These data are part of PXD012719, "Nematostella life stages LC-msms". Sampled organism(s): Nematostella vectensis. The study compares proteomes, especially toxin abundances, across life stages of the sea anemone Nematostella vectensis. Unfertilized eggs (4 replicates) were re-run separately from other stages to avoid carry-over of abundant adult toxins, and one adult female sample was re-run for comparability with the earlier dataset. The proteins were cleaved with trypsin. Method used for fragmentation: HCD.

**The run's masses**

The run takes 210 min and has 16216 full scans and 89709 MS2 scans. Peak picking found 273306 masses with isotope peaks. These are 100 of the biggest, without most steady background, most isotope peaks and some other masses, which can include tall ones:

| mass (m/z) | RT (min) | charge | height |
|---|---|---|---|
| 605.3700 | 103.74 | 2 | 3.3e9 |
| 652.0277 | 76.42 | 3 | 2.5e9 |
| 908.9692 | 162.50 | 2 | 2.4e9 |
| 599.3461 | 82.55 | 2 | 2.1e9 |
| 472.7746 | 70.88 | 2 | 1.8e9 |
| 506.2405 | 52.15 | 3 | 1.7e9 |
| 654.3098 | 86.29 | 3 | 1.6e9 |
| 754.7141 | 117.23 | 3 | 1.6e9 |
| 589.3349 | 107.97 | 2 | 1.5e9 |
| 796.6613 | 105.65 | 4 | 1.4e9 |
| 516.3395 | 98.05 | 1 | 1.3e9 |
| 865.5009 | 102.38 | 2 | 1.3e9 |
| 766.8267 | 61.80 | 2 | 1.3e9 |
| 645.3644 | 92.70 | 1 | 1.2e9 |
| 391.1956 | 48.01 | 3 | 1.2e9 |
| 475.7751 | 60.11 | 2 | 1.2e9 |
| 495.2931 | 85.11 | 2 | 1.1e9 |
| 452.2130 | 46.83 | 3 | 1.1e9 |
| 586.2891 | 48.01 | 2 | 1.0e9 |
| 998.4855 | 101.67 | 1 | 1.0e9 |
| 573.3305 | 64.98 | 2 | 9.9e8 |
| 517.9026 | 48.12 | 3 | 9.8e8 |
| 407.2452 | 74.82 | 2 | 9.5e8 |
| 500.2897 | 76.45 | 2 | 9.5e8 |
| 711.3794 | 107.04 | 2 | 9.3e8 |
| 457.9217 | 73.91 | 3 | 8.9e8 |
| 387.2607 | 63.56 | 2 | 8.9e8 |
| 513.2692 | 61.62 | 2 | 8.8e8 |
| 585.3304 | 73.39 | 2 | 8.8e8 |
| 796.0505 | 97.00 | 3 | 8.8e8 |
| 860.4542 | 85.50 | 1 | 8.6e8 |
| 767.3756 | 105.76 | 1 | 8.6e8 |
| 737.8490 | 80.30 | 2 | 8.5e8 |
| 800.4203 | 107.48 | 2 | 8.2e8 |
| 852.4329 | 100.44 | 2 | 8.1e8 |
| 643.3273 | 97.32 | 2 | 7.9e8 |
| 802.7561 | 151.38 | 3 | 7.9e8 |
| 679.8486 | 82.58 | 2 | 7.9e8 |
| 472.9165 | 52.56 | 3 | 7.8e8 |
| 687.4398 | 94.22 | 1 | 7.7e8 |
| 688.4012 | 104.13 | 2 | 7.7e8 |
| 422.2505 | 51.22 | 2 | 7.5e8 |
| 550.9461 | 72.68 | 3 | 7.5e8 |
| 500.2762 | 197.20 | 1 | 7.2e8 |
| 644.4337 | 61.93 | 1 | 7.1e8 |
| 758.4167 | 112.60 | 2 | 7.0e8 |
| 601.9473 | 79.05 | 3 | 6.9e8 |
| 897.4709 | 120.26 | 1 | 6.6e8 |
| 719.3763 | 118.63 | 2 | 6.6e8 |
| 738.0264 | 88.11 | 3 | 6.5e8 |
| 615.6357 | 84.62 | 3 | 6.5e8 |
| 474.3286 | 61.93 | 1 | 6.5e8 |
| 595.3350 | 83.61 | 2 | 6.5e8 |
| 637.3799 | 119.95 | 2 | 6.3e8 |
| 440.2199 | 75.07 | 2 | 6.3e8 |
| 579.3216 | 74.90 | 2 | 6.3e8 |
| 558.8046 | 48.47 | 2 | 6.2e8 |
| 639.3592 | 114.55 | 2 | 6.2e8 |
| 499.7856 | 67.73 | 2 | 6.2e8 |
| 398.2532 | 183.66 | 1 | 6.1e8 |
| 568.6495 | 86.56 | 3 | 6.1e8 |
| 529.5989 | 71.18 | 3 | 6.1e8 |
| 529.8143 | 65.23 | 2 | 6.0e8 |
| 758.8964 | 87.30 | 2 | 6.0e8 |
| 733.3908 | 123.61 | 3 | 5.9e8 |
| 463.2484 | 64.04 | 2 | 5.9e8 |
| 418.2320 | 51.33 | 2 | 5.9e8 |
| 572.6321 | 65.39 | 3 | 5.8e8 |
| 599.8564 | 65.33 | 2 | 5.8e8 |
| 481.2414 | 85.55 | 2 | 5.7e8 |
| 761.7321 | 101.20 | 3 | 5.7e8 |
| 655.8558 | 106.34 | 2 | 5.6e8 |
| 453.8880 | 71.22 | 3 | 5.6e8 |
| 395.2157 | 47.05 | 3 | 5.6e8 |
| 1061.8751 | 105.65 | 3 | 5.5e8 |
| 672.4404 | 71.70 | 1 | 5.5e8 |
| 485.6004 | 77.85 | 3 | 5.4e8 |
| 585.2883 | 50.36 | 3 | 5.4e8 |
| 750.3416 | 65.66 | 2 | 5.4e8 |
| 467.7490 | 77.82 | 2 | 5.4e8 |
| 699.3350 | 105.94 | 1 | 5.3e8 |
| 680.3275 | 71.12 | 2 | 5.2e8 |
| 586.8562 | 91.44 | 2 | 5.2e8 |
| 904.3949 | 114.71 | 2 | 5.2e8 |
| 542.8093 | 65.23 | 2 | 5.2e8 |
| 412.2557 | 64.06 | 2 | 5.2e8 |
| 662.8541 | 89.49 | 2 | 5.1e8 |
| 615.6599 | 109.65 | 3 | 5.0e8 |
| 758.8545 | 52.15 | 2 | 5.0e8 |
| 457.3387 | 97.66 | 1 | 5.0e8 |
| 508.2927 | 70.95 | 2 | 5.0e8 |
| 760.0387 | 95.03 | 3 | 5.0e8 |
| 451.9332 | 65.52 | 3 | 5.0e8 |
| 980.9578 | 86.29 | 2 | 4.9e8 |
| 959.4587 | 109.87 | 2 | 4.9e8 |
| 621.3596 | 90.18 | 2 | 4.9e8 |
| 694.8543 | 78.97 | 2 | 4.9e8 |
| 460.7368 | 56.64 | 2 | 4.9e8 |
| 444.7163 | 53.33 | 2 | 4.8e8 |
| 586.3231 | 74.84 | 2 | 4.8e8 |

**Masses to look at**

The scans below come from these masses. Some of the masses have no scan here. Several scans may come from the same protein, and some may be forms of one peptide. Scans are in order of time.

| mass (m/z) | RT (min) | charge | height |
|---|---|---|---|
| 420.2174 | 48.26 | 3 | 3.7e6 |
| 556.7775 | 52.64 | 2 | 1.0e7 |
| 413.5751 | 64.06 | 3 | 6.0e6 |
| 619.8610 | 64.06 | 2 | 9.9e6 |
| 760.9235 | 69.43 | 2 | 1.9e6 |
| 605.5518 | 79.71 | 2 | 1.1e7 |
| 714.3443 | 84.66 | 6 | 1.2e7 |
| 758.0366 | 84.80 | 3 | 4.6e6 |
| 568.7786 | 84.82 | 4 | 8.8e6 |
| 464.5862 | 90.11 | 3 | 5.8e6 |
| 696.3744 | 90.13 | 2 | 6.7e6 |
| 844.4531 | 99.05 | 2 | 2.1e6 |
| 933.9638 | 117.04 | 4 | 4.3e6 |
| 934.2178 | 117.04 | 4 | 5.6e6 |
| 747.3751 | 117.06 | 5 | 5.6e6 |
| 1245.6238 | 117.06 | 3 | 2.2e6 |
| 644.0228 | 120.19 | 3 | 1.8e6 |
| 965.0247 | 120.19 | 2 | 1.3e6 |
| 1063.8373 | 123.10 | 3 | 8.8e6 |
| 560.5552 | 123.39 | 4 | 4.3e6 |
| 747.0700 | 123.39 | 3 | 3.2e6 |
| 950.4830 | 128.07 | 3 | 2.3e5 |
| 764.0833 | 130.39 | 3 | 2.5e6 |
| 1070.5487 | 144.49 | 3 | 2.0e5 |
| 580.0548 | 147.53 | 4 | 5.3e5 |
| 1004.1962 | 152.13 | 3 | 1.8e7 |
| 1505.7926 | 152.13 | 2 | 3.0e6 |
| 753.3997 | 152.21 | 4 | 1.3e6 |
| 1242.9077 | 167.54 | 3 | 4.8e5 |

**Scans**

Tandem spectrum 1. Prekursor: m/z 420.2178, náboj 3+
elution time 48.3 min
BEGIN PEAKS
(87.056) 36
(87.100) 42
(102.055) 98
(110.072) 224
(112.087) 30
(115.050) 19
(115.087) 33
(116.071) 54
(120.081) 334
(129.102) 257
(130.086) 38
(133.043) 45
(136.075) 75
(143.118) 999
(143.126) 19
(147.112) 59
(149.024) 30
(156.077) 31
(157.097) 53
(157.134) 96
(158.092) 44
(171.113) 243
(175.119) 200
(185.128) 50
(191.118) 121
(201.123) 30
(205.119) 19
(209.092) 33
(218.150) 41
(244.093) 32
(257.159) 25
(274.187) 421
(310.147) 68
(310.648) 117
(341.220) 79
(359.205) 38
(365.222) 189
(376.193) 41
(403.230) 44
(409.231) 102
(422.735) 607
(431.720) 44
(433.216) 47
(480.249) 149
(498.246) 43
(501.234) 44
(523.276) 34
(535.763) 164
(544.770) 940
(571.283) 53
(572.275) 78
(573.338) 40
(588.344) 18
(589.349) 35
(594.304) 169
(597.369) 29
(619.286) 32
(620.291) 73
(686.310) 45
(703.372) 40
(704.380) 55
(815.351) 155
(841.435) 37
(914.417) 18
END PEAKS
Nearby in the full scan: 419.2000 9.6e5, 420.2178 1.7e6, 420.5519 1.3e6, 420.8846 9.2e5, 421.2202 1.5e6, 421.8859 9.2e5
Matched peaks:
175.12 → y1
274.19 → y2
403.23 → y3
573.34 → y5
365.22 → y6(2+)
422.74 → y7(2+)
480.25 → y8(2+)
544.77 → y9(2+)
594.30 → y10(2+)
171.11 → b2
686.31 → b6
158.09 → y1-NH3
257.16 → y2-NH3
535.76 → y9-H2O(2+)
143.12 → a2
102.06 → imm(E)
112.09 → imm(R-NH3)
Best candidate: AVEDDRAVEVR (0.99)

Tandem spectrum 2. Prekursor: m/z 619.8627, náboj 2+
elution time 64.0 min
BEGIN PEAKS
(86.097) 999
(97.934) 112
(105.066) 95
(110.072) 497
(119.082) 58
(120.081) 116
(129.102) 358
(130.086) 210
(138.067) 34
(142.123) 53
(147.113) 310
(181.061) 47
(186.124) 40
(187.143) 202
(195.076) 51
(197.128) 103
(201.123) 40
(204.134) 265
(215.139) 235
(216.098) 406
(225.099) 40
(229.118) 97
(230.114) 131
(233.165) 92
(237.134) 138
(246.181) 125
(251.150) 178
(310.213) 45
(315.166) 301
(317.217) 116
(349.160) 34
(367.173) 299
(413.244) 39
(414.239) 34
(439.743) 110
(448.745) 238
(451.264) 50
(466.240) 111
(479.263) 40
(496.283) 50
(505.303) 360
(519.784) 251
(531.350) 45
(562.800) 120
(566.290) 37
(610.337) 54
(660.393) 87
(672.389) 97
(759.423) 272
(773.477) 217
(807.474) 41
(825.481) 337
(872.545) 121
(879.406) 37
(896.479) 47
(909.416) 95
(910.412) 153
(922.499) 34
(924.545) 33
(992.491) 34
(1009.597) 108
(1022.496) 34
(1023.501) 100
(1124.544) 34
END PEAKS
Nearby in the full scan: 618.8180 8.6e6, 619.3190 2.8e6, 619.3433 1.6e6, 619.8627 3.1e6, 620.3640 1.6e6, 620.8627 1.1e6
Matched peaks:
147.11 → y1
204.13 → y2
317.22 → y3
531.35 → y5
660.39 → y6
773.48 → y7
872.55 → y8
1009.60 → y9
505.30 → y9(2+)
230.11 → b2
367.17 → b3
466.24 → b4
922.50 → b8
129.10 → y1-H2O
130.09 → y1-NH3
186.12 → y2-H2O
349.16 → b3-H2O
187.14 → int. TL-CO
197.13 → int. TL-H2O
215.14 → int. TL
237.13 → int. HV
479.26 → int. HVIE
86.10 → imm(L/I)
110.07 → imm(H)
Best candidate: TQHVIETLIGK (0.90)

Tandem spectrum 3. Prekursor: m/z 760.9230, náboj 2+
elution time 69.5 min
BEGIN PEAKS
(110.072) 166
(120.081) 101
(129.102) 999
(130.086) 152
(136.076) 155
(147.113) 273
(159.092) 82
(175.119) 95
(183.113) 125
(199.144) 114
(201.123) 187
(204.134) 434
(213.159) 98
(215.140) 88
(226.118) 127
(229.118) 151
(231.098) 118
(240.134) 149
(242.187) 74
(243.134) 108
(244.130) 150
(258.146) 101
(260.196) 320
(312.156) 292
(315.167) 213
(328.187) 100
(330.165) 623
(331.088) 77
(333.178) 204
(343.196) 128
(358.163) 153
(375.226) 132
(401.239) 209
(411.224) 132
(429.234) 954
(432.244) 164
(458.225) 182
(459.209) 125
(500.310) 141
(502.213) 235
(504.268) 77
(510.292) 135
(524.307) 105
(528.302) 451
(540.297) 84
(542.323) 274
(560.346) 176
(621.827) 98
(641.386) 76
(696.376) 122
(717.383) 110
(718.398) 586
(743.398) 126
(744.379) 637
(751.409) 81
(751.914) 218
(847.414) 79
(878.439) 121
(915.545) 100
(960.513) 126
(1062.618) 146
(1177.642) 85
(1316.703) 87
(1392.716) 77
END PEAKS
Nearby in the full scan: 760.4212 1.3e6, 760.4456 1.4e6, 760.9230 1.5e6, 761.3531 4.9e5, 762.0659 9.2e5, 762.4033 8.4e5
Matched peaks:
147.11 → y1
204.13 → y2
333.18 → y3
432.24 → y4
560.35 → y5
915.55 → y8
1062.62 → y9
1177.64 → y10
696.38 → y12(2+)
244.13 → b2
343.20 → b3
458.23 → b4
847.41 → b7
960.51 → b8
1316.70 → b11
129.10 → y1-H2O
130.09 → y1-NH3
315.17 → y3-H2O
542.32 → y5-H2O
226.12 → b2-H2O
751.41 → p-H2O(2+)
751.91 → p-NH3(2+)
120.08 → imm(F)
Best candidate: KDVDFELIKVEGK selected as M+1 (0.99)

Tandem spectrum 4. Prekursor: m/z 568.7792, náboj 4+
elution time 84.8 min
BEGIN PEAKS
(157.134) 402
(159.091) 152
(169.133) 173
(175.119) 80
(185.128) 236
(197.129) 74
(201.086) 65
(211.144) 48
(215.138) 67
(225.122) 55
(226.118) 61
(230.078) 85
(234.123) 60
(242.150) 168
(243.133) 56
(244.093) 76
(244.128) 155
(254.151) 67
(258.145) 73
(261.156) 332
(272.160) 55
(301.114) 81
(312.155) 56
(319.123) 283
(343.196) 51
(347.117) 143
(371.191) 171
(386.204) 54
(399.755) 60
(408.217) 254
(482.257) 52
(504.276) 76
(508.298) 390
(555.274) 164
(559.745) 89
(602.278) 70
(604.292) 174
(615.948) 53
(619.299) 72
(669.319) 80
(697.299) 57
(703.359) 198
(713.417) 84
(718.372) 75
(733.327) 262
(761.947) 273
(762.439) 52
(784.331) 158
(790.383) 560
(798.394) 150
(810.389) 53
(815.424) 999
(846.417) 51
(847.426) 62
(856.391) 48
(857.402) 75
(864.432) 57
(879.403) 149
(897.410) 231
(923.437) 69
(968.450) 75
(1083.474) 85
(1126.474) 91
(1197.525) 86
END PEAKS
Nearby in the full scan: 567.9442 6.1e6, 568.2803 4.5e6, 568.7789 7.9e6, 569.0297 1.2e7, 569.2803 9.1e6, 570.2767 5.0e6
Matched peaks:
261.16 → y2
504.28 → y4
619.30 → y5
718.37 → y6
815.42 → y7
408.22 → y7(2+)
923.44 → y16(2+)
615.95 → y16(3+)
185.13 → b2
810.39 → b7
897.41 → b8
244.13 → y2-NH3
602.28 → y5-NH3
798.39 → y7-NH3
879.40 → b8-H2O
157.13 → a2
254.15 → int. SIA-H2O
272.16 → int. SIA
301.11 → int. ADN
312.16 → int. PVD
343.20 → int. VDK
555.27 → int. PVDKD
669.32 → int. PVDKDN
Best candidate: IALEHMDSIADNFPVDKDNK (0.90)

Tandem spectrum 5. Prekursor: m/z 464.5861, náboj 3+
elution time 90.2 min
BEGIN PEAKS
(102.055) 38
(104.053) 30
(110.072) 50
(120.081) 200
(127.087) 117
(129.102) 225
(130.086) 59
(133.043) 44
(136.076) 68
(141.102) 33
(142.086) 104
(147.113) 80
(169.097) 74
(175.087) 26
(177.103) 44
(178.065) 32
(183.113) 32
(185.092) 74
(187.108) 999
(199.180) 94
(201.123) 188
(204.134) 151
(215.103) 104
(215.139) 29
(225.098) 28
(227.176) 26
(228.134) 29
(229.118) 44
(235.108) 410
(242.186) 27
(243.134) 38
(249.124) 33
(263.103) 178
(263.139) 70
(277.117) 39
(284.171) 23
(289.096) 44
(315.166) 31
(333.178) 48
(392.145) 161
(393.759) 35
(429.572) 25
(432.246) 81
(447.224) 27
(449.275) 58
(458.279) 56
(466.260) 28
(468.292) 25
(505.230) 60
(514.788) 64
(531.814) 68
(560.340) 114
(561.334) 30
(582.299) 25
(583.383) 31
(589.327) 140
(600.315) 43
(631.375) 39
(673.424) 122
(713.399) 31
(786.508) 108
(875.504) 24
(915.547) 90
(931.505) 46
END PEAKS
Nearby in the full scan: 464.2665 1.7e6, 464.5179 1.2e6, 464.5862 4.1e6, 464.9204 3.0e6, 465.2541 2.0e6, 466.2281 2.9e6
Matched peaks:
147.11 → y1
204.13 → y2
333.18 → y3
432.25 → y4
560.34 → y5
673.42 → y6
786.51 → y7
393.76 → y7(2+)
915.55 → y8
458.28 → y8(2+)
531.81 → y9(2+)
589.33 → y10(2+)
215.10 → b2
129.10 → y1-H2O
130.09 → y1-NH3
315.17 → y3-H2O
449.28 → y8-H2O(2+)
187.11 → a2
199.18 → int. LI-CO
201.12 → int. VE-CO
215.14 → int. EL-CO
227.18 → int. LI
229.12 → int. VE
235.11 → int. DF-CO
242.19 → int. IK
243.13 → int. EL
249.12 → int. FE-CO
263.10 → int. DF
277.12 → int. FE
392.15 → int. DFE
505.23 → int. DFEL
102.06 → imm(E)
120.08 → imm(F)
Best candidate: DVDFELIKVEGK (0.99)

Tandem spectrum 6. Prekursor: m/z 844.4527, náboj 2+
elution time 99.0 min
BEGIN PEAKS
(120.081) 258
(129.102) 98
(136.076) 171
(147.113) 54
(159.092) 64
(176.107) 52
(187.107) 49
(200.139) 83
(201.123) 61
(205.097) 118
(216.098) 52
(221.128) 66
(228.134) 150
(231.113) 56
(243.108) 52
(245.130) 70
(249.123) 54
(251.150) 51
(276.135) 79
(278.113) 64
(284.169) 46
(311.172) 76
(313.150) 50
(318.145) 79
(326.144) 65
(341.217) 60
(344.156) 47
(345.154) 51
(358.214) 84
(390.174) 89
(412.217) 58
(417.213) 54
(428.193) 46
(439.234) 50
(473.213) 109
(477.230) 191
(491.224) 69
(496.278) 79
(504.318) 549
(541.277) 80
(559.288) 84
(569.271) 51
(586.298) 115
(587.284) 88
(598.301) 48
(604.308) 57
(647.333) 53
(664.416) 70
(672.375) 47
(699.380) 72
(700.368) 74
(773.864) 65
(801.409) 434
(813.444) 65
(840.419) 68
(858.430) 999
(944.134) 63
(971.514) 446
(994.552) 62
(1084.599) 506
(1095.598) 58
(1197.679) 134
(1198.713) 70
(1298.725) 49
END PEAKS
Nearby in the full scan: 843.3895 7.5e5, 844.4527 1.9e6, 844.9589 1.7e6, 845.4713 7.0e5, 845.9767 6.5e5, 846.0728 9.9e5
Matched peaks:
147.11 → y1
477.23 → y4
647.33 → y6
801.41 → y8
858.43 → y9
971.51 → y10
1084.60 → y11
1197.68 → y12
205.10 → b2
276.14 → b3
390.17 → b4
491.22 → b5
604.31 → b6
129.10 → y1-H2O
840.42 → y9-H2O
473.21 → b5-H2O
586.30 → b6-H2O
587.28 → b6-NH3
699.38 → b7-H2O
700.37 → b7-NH3
813.44 → b8-NH3
201.12 → int. LS
216.10 → int. NT
228.13 → int. GGL
243.11 → int. GAN
344.16 → int. GANT
412.22 → int. PGGLS
120.08 → imm(F)
Best candidate: FGANTILLGPGGLSQDK (0.99)

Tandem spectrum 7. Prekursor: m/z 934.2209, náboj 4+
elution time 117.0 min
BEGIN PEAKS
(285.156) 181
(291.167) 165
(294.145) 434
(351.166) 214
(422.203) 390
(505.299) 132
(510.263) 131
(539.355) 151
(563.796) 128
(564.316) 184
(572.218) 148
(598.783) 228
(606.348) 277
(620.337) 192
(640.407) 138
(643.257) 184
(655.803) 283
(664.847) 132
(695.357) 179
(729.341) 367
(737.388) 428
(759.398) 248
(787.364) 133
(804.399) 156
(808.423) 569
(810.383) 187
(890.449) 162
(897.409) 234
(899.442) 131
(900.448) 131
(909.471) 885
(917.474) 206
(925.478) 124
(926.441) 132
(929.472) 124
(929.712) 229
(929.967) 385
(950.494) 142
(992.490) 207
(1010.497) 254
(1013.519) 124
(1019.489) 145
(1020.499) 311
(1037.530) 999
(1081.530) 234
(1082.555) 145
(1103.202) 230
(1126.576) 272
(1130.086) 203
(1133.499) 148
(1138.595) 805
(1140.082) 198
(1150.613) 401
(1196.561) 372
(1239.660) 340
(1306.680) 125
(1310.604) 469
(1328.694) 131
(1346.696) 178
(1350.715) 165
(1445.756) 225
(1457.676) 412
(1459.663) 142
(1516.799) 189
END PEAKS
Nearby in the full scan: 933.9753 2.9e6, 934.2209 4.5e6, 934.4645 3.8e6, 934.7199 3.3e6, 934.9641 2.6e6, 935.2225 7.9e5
Matched peaks:
291.17 → y3
505.30 → y5
606.35 → y6
737.39 → y7
808.42 → y8
909.47 → y9
1037.53 → y10
1150.61 → y11
1350.72 → y13
1138.60 → y21(2+)
759.40 → y21(3+)
564.32 → b5
695.36 → b6
810.38 → b7
897.41 → b8
1010.50 → b9
1081.53 → b10
1196.56 → b11
598.78 → b11(2+)
1310.60 → b12
655.80 → b12(2+)
1457.68 → b13
729.34 → b13(2+)
899.44 → b24(3+)
1020.50 → y10-NH3
510.26 → y10-H2O(2+)
1130.09 → y21-NH3(2+)
992.49 → b9-H2O
929.47 → p-H2O(4+)
929.71 → p-NH3(4+)
929.97 → p-NH3(4+) M+1
Best candidate: IALEHMDSIADNFPVDKDNKESLIQTAMTTLGSK selected as M+1 (0.99)

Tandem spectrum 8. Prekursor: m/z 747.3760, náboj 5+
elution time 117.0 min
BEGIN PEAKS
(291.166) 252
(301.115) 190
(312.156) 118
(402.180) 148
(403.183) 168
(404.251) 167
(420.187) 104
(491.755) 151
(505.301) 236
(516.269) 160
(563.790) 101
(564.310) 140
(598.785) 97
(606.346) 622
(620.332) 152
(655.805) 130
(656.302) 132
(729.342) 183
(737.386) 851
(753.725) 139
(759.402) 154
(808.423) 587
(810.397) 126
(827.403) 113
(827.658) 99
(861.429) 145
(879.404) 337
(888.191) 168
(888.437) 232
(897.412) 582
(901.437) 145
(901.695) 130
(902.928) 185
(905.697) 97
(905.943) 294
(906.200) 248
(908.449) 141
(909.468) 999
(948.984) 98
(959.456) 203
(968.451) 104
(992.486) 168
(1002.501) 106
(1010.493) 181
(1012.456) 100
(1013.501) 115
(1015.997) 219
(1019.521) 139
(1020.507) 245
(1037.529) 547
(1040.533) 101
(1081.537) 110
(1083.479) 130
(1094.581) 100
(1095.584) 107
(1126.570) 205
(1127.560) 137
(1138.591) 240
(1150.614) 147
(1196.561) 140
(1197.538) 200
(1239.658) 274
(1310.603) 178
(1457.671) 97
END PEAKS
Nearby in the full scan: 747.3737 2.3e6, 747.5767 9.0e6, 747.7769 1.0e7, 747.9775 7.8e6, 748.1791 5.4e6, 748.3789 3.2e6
Matched peaks:
291.17 → y3
404.25 → y4
505.30 → y5
606.35 → y6
737.39 → y7
808.42 → y8
909.47 → y9
1037.53 → y10
1150.61 → y11
1040.53 → y19(2+)
1138.59 → y21(2+)
759.40 → y21(3+)
908.45 → y25(3+)
1013.50 → y28(3+)
564.31 → b5
897.41 → b8
1010.49 → b9
1081.54 → b10
1196.56 → b11
598.79 → b11(2+)
1310.60 → b12
655.81 → b12(2+)
1457.67 → b13
729.34 → b13(2+)
827.40 → b15(2+)
1019.52 → y10-H2O
1020.51 → y10-NH3
879.40 → b8-H2O
992.49 → b9-H2O
301.12 → int. ADN
312.16 → int. PVD
656.30 → b12(2+) M+1
Best candidate: IALEHMDSIADNFPVDKDNKESLIQTAMTTLGSK (0.99)

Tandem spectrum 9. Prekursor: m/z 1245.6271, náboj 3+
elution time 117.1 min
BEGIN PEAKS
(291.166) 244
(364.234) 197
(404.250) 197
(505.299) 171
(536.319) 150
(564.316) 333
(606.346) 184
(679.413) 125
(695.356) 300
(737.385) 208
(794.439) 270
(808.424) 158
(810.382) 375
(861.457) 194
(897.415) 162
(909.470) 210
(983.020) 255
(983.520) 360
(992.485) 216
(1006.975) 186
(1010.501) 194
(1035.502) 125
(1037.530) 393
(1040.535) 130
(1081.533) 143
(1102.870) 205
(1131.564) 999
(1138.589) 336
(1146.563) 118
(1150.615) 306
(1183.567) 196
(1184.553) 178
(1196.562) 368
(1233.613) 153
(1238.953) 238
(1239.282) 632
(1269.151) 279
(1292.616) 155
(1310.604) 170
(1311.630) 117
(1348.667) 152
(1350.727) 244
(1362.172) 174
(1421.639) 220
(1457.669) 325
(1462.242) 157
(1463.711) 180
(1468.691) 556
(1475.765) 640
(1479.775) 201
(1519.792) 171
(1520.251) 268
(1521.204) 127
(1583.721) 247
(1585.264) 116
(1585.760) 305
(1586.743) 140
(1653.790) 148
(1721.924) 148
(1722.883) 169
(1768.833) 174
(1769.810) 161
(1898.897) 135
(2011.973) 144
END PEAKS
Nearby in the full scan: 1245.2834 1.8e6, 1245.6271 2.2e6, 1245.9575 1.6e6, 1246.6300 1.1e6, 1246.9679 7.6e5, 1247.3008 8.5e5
Matched peaks:
291.17 → y3
404.25 → y4
505.30 → y5
606.35 → y6
737.39 → y7
808.42 → y8
909.47 → y9
1037.53 → y10
1150.62 → y11
1350.73 → y13
1479.78 → y14
1721.92 → y16
861.46 → y16(2+)
983.02 → y18(2+)
1040.54 → y19(2+)
1138.59 → y21(2+)
1269.15 → y23(2+)
1362.17 → y25(2+)
1462.24 → y27(2+)
1585.26 → y29(2+)
564.32 → b5
695.36 → b6
810.38 → b7
897.42 → b8
1010.50 → b9
1081.53 → b10
1196.56 → b11
1310.60 → b12
1457.67 → b13
1653.79 → b15
1768.83 → b16
1348.67 → b24(2+)
992.49 → b9-H2O
536.32 → a5
1238.95 → p-H2O(3+)
1239.28 → p-NH3(3+)
983.52 → y18(2+) M+1
1585.76 → y29(2+) M+1
Best candidate: IALEHMDSIADNFPVDKDNKESLIQTAMTTLGSK selected as M+2 (0.99)

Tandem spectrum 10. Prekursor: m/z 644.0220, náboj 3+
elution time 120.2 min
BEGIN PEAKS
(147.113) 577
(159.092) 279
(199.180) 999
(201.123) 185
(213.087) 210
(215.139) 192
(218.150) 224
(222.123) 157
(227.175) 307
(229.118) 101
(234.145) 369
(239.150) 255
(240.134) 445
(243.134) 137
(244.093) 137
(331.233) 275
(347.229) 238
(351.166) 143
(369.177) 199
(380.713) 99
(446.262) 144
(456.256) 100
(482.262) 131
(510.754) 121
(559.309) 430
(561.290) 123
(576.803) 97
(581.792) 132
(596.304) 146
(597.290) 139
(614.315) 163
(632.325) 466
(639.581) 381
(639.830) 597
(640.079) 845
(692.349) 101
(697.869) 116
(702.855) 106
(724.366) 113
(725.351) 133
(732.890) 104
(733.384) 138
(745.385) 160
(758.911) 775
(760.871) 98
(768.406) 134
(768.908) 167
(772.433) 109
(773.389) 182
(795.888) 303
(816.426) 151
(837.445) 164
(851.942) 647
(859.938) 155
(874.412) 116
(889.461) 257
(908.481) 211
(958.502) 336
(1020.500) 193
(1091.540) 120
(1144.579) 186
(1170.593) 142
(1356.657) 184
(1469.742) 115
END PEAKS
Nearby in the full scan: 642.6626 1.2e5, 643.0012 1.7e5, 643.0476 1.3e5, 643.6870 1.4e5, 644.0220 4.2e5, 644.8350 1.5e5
Matched peaks:
147.11 → y1
234.15 → y2
347.23 → y3
559.31 → y5
745.39 → y6
758.91 → y12(2+)
816.43 → y13(2+)
851.94 → y14(2+)
908.48 → y15(2+)
227.18 → b2
199.18 → a2
456.26 → int. ADLR
159.09 → imm(W)
Best candidate: LLADLRPYIEWPDISK selected as M+1 (0.99)

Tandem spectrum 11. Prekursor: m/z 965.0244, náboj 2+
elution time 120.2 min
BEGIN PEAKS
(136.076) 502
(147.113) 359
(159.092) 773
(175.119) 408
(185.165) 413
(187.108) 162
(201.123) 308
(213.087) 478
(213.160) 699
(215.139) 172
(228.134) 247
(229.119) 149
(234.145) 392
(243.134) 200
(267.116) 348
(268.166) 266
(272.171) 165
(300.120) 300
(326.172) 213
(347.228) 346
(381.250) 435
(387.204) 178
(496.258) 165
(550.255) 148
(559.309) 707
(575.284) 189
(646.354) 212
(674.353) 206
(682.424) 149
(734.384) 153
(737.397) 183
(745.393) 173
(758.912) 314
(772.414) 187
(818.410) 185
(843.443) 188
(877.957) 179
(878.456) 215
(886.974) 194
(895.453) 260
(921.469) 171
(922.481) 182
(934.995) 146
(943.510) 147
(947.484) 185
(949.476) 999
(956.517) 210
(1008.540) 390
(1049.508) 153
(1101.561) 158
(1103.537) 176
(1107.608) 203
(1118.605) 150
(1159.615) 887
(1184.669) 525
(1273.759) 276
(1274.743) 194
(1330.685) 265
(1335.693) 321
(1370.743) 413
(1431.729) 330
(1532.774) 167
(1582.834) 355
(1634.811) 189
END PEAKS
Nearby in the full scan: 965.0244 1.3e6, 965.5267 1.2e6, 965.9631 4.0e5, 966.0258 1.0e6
Matched peaks:
147.11 → y1
234.15 → y2
347.23 → y3
559.31 → y5
745.39 → y6
758.91 → y12(2+)
682.42 → b6
1184.67 → b10
1370.74 → b11
1582.83 → b13
956.52 → p-NH3(2+)
326.17 → int. PDI
136.08 → imm(Y)
159.09 → imm(W)
Best candidate: LLADLRPYIEWPDISK (0.90)

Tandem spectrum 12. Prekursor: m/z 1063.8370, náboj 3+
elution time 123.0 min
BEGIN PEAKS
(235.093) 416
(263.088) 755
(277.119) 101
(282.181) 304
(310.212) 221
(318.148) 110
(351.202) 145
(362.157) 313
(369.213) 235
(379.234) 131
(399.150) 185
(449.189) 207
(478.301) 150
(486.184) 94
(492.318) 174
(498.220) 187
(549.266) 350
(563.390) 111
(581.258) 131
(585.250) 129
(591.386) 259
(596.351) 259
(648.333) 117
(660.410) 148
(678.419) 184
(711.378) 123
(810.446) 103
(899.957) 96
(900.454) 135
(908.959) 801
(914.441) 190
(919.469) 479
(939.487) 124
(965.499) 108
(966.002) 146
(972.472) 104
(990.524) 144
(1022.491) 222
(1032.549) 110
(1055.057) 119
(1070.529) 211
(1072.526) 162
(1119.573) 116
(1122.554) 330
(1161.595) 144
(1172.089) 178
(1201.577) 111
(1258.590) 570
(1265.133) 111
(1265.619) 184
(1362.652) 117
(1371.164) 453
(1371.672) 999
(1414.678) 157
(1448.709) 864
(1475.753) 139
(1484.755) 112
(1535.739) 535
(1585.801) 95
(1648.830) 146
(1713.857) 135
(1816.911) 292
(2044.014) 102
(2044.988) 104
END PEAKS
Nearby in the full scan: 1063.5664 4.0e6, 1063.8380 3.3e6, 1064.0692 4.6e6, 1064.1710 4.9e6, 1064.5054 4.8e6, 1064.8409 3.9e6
Matched peaks:
596.35 → y5
711.38 → y6
810.45 → y7
939.49 → y8
1070.53 → y9
1201.58 → y10
1258.59 → y11
1371.67 → y12
1484.76 → y13
1585.80 → y14
1713.86 → y16
1022.49 → y19(2+)
1122.55 → y21(2+)
1172.09 → y22(2+)
1265.13 → y24(2+)
1371.16 → y26(2+)
1414.68 → y27(2+)
263.09 → b2
362.16 → b3
449.19 → b4
1362.65 → y26-NH3(2+)
235.09 → a2
318.15 → int. MVS
399.15 → int. PDGE
498.22 → int. PDGEV
Best candidate: MMVSPDGEVTVTNDGATILGMMEVDHQIAK (0.99)

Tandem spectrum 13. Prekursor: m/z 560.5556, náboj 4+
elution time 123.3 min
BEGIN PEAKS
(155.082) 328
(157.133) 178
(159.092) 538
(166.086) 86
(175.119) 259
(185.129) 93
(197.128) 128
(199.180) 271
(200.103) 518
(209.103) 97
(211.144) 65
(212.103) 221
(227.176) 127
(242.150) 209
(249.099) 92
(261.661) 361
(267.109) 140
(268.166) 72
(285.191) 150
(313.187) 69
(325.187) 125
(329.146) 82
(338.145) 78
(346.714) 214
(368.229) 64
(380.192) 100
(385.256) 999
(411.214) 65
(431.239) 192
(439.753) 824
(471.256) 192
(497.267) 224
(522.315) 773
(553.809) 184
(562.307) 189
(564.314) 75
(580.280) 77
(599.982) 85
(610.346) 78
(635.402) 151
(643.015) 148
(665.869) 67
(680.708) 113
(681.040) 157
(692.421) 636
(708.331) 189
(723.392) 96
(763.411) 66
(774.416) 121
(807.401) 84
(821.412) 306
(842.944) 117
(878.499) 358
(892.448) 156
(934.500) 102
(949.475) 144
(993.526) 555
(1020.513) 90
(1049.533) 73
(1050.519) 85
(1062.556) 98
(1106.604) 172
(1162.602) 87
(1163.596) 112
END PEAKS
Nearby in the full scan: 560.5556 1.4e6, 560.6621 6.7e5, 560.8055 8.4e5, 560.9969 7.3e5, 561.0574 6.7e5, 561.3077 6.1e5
Matched peaks:
175.12 → y1
385.26 → y3
522.32 → y4
261.66 → y4(2+)
635.40 → y5
692.42 → y6
346.71 → y6(2+)
878.50 → y7
439.75 → y7(2+)
993.53 → y8
497.27 → y8(2+)
1106.60 → y9
553.81 → y9(2+)
610.35 → y10(2+)
774.42 → y13(2+)
842.94 → y14(2+)
562.31 → y14(3+)
643.02 → y16(3+)
680.71 → y17(3+)
723.39 → y19(3+)
200.10 → b3
313.19 → b4
763.41 → b8
892.45 → b9
1020.51 → b10
368.23 → y3-NH3
431.24 → y7-NH3(2+)
665.87 → y11-NH3(2+)
285.19 → a4
157.13 → int. AL-CO
185.13 → int. AL
199.18 → int. LL-CO
209.10 → int. HA
211.14 → int. PI
227.18 → int. LL
242.15 → int. QL
249.10 → int. EH-H2O
267.11 → int. EH
329.15 → int. AEQ
338.15 → int. EHA
380.19 → int. LEH
159.09 → imm(W)
681.04 → y17(3+) M+1
Best candidate: AGALLEHAEQLLDWGIHPIR (0.99)

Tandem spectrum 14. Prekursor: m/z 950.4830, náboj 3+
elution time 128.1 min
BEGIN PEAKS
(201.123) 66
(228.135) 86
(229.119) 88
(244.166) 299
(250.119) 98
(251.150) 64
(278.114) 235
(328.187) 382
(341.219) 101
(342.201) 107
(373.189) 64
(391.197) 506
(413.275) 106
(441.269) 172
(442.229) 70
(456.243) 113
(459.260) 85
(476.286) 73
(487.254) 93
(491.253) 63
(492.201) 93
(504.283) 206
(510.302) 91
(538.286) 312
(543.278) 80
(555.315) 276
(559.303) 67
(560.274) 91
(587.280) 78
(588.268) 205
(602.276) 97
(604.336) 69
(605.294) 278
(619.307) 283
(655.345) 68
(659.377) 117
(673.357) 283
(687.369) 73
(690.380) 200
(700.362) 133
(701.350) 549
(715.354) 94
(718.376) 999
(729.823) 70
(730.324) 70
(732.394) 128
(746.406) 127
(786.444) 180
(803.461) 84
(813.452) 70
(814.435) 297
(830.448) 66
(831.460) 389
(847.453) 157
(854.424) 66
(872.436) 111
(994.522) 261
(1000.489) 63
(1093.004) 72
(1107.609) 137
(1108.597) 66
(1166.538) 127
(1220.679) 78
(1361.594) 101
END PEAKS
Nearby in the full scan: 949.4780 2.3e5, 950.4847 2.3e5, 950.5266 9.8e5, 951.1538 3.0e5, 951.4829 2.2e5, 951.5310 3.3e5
Matched peaks:
244.17 → y2
659.38 → y7
746.41 → y8
847.45 → y9
994.52 → y10
1107.61 → y11
1220.68 → y12
543.28 → b5
872.44 → b8
1000.49 → b9
1361.59 → b12
854.42 → b8-H2O
Best candidate: LTQAETEVQMDDPAVIIFTSGSTGLPK selected as M+1 (0.90)

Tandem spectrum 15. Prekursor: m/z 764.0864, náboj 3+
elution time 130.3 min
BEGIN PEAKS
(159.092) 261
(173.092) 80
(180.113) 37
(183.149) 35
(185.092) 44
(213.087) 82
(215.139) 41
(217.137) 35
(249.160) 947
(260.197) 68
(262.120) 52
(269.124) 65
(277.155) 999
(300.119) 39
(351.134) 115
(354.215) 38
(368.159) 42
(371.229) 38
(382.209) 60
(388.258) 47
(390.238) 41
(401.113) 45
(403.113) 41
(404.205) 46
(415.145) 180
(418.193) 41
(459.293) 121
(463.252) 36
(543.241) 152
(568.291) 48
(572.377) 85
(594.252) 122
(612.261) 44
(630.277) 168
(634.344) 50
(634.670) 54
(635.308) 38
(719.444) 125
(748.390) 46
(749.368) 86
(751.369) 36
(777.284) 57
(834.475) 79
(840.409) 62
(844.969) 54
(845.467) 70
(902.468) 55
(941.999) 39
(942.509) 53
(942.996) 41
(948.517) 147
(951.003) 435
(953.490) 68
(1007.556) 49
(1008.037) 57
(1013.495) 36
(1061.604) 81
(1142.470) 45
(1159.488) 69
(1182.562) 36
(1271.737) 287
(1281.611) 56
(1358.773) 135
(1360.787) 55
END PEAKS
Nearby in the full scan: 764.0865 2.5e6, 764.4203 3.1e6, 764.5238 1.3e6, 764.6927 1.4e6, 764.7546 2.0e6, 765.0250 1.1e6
Matched peaks:
260.20 → y2
388.26 → y3
459.29 → y4
572.38 → y5
719.44 → y6
834.48 → y7
948.52 → y8
1061.60 → y9
1271.74 → y11
1358.77 → y12
844.97 → y15(2+)
902.47 → y16(2+)
951.00 → y17(2+)
634.34 → y17(3+)
1007.56 → y18(2+)
277.16 → b2
390.24 → b3
371.23 → y3-NH3
942.00 → y17-H2O(2+)
943.00 → b17-H2O(2+)
249.16 → a2
185.09 → int. SP
213.09 → int. PD
300.12 → int. PDS
415.15 → int. PDSD
418.19 → int. SDKS
543.24 → int. PDSDK
630.28 → int. PDSDKS
845.47 → y15(2+) M+1
Best candidate: LYIPDSDKSPLLNDFLAQIK (0.99)

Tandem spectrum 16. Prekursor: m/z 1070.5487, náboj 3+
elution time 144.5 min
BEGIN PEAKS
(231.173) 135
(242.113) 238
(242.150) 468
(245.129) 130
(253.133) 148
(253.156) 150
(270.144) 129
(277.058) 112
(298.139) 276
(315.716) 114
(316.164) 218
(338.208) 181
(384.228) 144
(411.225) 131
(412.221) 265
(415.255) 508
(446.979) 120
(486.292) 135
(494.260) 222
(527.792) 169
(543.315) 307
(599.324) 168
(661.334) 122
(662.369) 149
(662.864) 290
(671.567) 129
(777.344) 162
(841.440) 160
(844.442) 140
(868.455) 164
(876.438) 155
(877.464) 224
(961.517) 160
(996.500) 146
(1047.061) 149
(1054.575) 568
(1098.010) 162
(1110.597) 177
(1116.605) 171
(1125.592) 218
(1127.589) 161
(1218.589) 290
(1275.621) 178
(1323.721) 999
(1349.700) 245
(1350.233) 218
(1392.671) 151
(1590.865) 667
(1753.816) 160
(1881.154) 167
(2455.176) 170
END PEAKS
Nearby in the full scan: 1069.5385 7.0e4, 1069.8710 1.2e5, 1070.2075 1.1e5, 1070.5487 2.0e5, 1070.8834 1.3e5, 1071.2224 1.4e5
Matched peaks:
844.44 → y8
1054.58 → y10
527.79 → y10(2+)
1323.72 → y13
662.37 → y13(2+)
1590.87 → y16
877.46 → y17(2+)
961.52 → y19(2+)
1349.70 → y27(2+)
338.21 → b3
868.46 → y17-H2O(2+)
494.26 → b5-H2O
270.14 → int. PAT
316.16 → int. PFA
Best candidate: [Gln->pyro-Glu]-QIISSPFAGAEGFPAYPAVPATPLGFGAVHTR (0.90)

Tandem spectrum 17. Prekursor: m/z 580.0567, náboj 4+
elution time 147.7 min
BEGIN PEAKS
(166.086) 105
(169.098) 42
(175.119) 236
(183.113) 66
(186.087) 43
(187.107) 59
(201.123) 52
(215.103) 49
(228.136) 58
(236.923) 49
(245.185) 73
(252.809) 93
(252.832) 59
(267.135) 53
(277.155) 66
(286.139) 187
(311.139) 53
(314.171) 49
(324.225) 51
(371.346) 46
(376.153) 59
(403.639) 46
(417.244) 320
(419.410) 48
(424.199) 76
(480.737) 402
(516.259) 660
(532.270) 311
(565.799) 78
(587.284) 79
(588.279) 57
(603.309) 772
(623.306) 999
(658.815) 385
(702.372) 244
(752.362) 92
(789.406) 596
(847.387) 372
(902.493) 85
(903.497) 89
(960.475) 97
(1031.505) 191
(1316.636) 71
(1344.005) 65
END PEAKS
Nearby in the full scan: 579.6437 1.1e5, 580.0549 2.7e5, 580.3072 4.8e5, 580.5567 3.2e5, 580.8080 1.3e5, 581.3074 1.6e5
Matched peaks:
175.12 → y1
417.24 → y3
532.27 → y4
603.31 → y5
702.37 → y6
789.41 → y7
902.49 → y8
847.39 → b7
424.20 → b7(2+)
960.48 → b8
480.74 → b8(2+)
1031.51 → b9
516.26 → b9(2+)
565.80 → b10(2+)
623.31 → b11(2+)
1316.64 → b12
658.82 → b12(2+)
169.10 → int. SV-H2O
183.11 → int. LS-H2O
187.11 → int. SV
201.12 → int. LS
215.10 → int. VD
286.14 → int. AVD
314.17 → int. LAE
903.50 → y8 M+1
Best candidate: C[Pyro-carbamidomethyl]HRPLAEIAVDAVLSVADLER (0.65)

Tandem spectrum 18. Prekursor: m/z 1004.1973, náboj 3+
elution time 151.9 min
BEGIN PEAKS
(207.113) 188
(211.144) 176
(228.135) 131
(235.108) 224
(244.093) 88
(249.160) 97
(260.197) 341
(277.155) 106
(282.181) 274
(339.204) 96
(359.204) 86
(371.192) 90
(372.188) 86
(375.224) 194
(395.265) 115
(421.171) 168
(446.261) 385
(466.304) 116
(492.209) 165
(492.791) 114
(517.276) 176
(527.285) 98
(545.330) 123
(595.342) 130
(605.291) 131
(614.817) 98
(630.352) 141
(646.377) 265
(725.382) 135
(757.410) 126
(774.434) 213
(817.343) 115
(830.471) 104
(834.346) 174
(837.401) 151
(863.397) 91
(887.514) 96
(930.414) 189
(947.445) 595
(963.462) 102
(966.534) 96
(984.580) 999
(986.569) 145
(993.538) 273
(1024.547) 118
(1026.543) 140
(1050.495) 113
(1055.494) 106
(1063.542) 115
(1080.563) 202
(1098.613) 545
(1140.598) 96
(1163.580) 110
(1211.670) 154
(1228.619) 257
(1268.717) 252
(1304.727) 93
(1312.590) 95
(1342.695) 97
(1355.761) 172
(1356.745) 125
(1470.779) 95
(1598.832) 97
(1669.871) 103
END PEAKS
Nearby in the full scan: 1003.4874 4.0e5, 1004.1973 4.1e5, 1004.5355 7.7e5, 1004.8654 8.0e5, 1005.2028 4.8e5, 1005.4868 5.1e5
Matched peaks:
260.20 → y2
375.22 → y3
446.26 → y4
545.33 → y5
646.38 → y6
774.43 → y7
887.51 → y8
984.58 → y9
492.79 → y9(2+)
1098.61 → y10
1268.72 → y12
1355.76 → y13
1598.83 → y15
1669.87 → y16
235.11 → b2
421.17 → b4
492.21 → b5
605.29 → b6
947.45 → b9
1228.62 → b12
757.41 → y7-NH3
817.34 → b8-NH3
930.41 → b9-NH3
207.11 → a2
211.14 → int. IP
228.14 → int. NI
244.09 → int. EN
282.18 → int. PLA
339.20 → int. PIQ
371.19 → int. ADAL
372.19 → int. NSGL
395.27 → int. IPLA
466.30 → int. PLALA
595.34 → int. PLALAE
Best candidate: AYADALDNIPLALAENSGLNPIQTVADIK (0.99)

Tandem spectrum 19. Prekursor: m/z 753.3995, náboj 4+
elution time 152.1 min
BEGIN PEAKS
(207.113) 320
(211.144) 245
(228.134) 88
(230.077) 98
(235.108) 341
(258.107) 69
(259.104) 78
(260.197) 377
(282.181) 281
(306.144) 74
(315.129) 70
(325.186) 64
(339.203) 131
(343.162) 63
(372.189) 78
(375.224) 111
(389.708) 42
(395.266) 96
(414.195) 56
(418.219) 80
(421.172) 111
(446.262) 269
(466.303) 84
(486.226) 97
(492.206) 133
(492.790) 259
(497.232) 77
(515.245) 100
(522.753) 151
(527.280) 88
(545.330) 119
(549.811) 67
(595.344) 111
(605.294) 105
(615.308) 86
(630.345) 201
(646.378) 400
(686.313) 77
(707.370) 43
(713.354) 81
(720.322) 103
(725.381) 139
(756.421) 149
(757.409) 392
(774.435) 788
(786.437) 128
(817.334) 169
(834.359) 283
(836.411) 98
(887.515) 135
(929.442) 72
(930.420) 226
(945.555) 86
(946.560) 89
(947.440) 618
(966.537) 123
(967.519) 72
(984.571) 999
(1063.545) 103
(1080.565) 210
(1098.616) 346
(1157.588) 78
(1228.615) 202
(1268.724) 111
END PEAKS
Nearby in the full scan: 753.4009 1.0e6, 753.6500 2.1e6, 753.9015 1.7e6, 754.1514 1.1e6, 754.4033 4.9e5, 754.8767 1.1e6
The same neutral mass as scan 18, in a different charge state and at about the same time. The peaks in common include that scan's y5, y6, y7, y8, y9, y9(2+), y10 and y12.
Matched peaks:
260.20 → y2
375.22 → y3
446.26 → y4
545.33 → y5
646.38 → y6
774.44 → y7
887.52 → y8
984.57 → y9
492.79 → y9(2+)
1098.62 → y10
549.81 → y10(2+)
1268.72 → y12
235.11 → b2
306.14 → b3
421.17 → b4
492.21 → b5
605.29 → b6
720.32 → b7
834.36 → b8
947.44 → b9
1157.59 → b11
1228.62 → b12
756.42 → y7-H2O
757.41 → y7-NH3
817.33 → b8-NH3
929.44 → b9-H2O
930.42 → b9-NH3
207.11 → a2
211.14 → int. IP
228.13 → int. NI
230.08 → int. DN
258.11 → int. ADA
259.10 → int. NSG
282.18 → int. PLA
315.13 → int. AEN
325.19 → int. NIP
339.20 → int. PIQ
343.16 → int. LDN
372.19 → int. NSGL
395.27 → int. IPLA
414.20 → int. ALDN
466.30 → int. PLALA
595.34 → int. PLALAE
Best candidate: AYADALDNIPLALAENSGLNPIQTVADIK (0.99)

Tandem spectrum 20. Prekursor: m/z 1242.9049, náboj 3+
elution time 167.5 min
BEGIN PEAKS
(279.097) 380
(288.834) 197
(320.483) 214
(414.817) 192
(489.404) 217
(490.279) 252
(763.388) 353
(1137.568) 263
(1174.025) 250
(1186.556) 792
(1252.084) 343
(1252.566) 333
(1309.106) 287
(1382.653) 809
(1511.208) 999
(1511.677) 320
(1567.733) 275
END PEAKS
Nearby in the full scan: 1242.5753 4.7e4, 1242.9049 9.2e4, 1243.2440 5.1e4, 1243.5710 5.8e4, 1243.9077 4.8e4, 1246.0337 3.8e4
Matched peaks:
490.28 → y4
763.39 → y6
1186.56 → y21(2+)
1252.08 → y22(2+)
1511.21 → y26(2+)
1567.73 → y27(2+)
279.10 → b2
Best candidate: YDLSNIEEFIMGGQ[Deamidated]MYSHALQSSVFDC[Carbamidomethyl]LPFAR (0.25); YDLSNIEEFIMGGQMYSHALQ[Deamidated]SSVFDC[Carbamidomethyl]LPFAR (0.25)

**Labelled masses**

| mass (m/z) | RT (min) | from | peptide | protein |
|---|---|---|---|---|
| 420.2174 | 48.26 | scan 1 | AVEDDRAVEVR | Acyl-CoA synthetase family member 2, mitochondrial (A7SYF0) |
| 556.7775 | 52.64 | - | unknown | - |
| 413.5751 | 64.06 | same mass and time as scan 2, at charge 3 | TQHVIETLIGK | T-complex protein 1 subunit epsilon (A7RGP0) |
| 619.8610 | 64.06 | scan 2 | TQHVIETLIGK | T-complex protein 1 subunit epsilon (A7RGP0) |
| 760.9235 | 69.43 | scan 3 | KDVDFELIKVEGK selected as M+1 | T-complex protein 1 subunit epsilon (A7RGP0) |
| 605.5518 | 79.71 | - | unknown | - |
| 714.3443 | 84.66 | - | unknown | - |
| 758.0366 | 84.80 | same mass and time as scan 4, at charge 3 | IALEHMDSIADNFPVDKDNK | T-complex protein 1 subunit epsilon (A7RGP0) |
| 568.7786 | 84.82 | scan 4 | IALEHMDSIADNFPVDKDNK | T-complex protein 1 subunit epsilon (A7RGP0) |
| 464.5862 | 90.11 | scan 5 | DVDFELIKVEGK | T-complex protein 1 subunit epsilon (A7RGP0) |
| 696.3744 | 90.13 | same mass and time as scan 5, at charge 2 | DVDFELIKVEGK | T-complex protein 1 subunit epsilon (A7RGP0) |
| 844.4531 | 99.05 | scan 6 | FGANTILLGPGGLSQDK | Acyl-CoA synthetase family member 2, mitochondrial (A7SYF0) |
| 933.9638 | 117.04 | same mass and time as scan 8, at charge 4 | IALEHMDSIADNFPVDKDNKESLIQTAMTTLGSK | T-complex protein 1 subunit epsilon (A7RGP0) |
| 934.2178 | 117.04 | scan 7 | IALEHMDSIADNFPVDKDNKESLIQTAMTTLGSK selected as M+1 | T-complex protein 1 subunit epsilon (A7RGP0) |
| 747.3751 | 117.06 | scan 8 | IALEHMDSIADNFPVDKDNKESLIQTAMTTLGSK | T-complex protein 1 subunit epsilon (A7RGP0) |
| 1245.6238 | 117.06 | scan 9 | IALEHMDSIADNFPVDKDNKESLIQTAMTTLGSK selected as M+2 | T-complex protein 1 subunit epsilon (A7RGP0) |
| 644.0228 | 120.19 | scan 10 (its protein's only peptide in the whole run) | LLADLRPYIEWPDISK selected as M+1 | WSC domain-containing protein (A7S5B3) (rests on one peptide) |
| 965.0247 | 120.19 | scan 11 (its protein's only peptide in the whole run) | LLADLRPYIEWPDISK | WSC domain-containing protein (A7S5B3) (rests on one peptide) |
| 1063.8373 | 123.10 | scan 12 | MMVSPDGEVTVTNDGATILGMMEVDHQIAK | T-complex protein 1 subunit epsilon (A7RGP0) |
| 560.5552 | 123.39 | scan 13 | AGALLEHAEQLLDWGIHPIR | T-complex protein 1 subunit epsilon (A7RGP0) |
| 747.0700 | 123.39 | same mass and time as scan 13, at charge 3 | AGALLEHAEQLLDWGIHPIR | T-complex protein 1 subunit epsilon (A7RGP0) |
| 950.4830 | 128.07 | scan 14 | LTQAETEVQMDDPAVIIFTSGSTGLPK selected as M+1 | Acyl-CoA synthetase family member 2, mitochondrial (A7SYF0) |
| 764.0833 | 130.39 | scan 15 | LYIPDSDKSPLLNDFLAQIK | TATA-binding protein interacting (TIP20) domain-containing protein (A7SR98) |
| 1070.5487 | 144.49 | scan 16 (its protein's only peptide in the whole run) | [Gln->pyro-Glu]-QIISSPFAGAEGFPAYPAVPATPLGFGAVHTR | Uncharacterized protein (A7S6E5) (rests on one peptide) |
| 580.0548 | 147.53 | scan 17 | C[Pyro-carbamidomethyl]HRPLAEIAVDAVLSVADLER (uncertain) | T-complex protein 1 subunit epsilon (A7RGP0), if the peptide is right |
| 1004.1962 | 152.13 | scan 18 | AYADALDNIPLALAENSGLNPIQTVADIK | T-complex protein 1 subunit epsilon (A7RGP0) |
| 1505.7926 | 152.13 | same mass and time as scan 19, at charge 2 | AYADALDNIPLALAENSGLNPIQTVADIK | T-complex protein 1 subunit epsilon (A7RGP0) |
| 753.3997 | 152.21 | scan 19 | AYADALDNIPLALAENSGLNPIQTVADIK | T-complex protein 1 subunit epsilon (A7RGP0) |
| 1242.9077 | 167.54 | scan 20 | YDLSNIEEFIMGGQ[Deamidated]MYSHALQSSVFDC[Carbamidomethyl]LPFAR (only a guess) | Acyl-CoA synthetase family member 2, mitochondrial (A7SYF0), if the peptide is right |

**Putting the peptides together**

- Scans 1, 6 and 14: 3 peptides of Acyl-CoA synthetase family member 2, mitochondrial (NEMVEDRAFT_v1g219471, A7SYF0). These scans cover residues 97-113, 194-220 and 509-519 of its 576 residues. Scan 20 may belong here too.
- Scans 2, 3, 4, 5, 7, 8, 9, 12, 13, 18 and 19: 8 peptides of T-complex protein 1 subunit epsilon (NEMVEDRAFT_v1g233945, A7RGP0). These scans cover residues 66-95, 119-138, 149-182, 208-220, 456-484 and 509-519 of its 546 residues. Scan 17 may belong here too.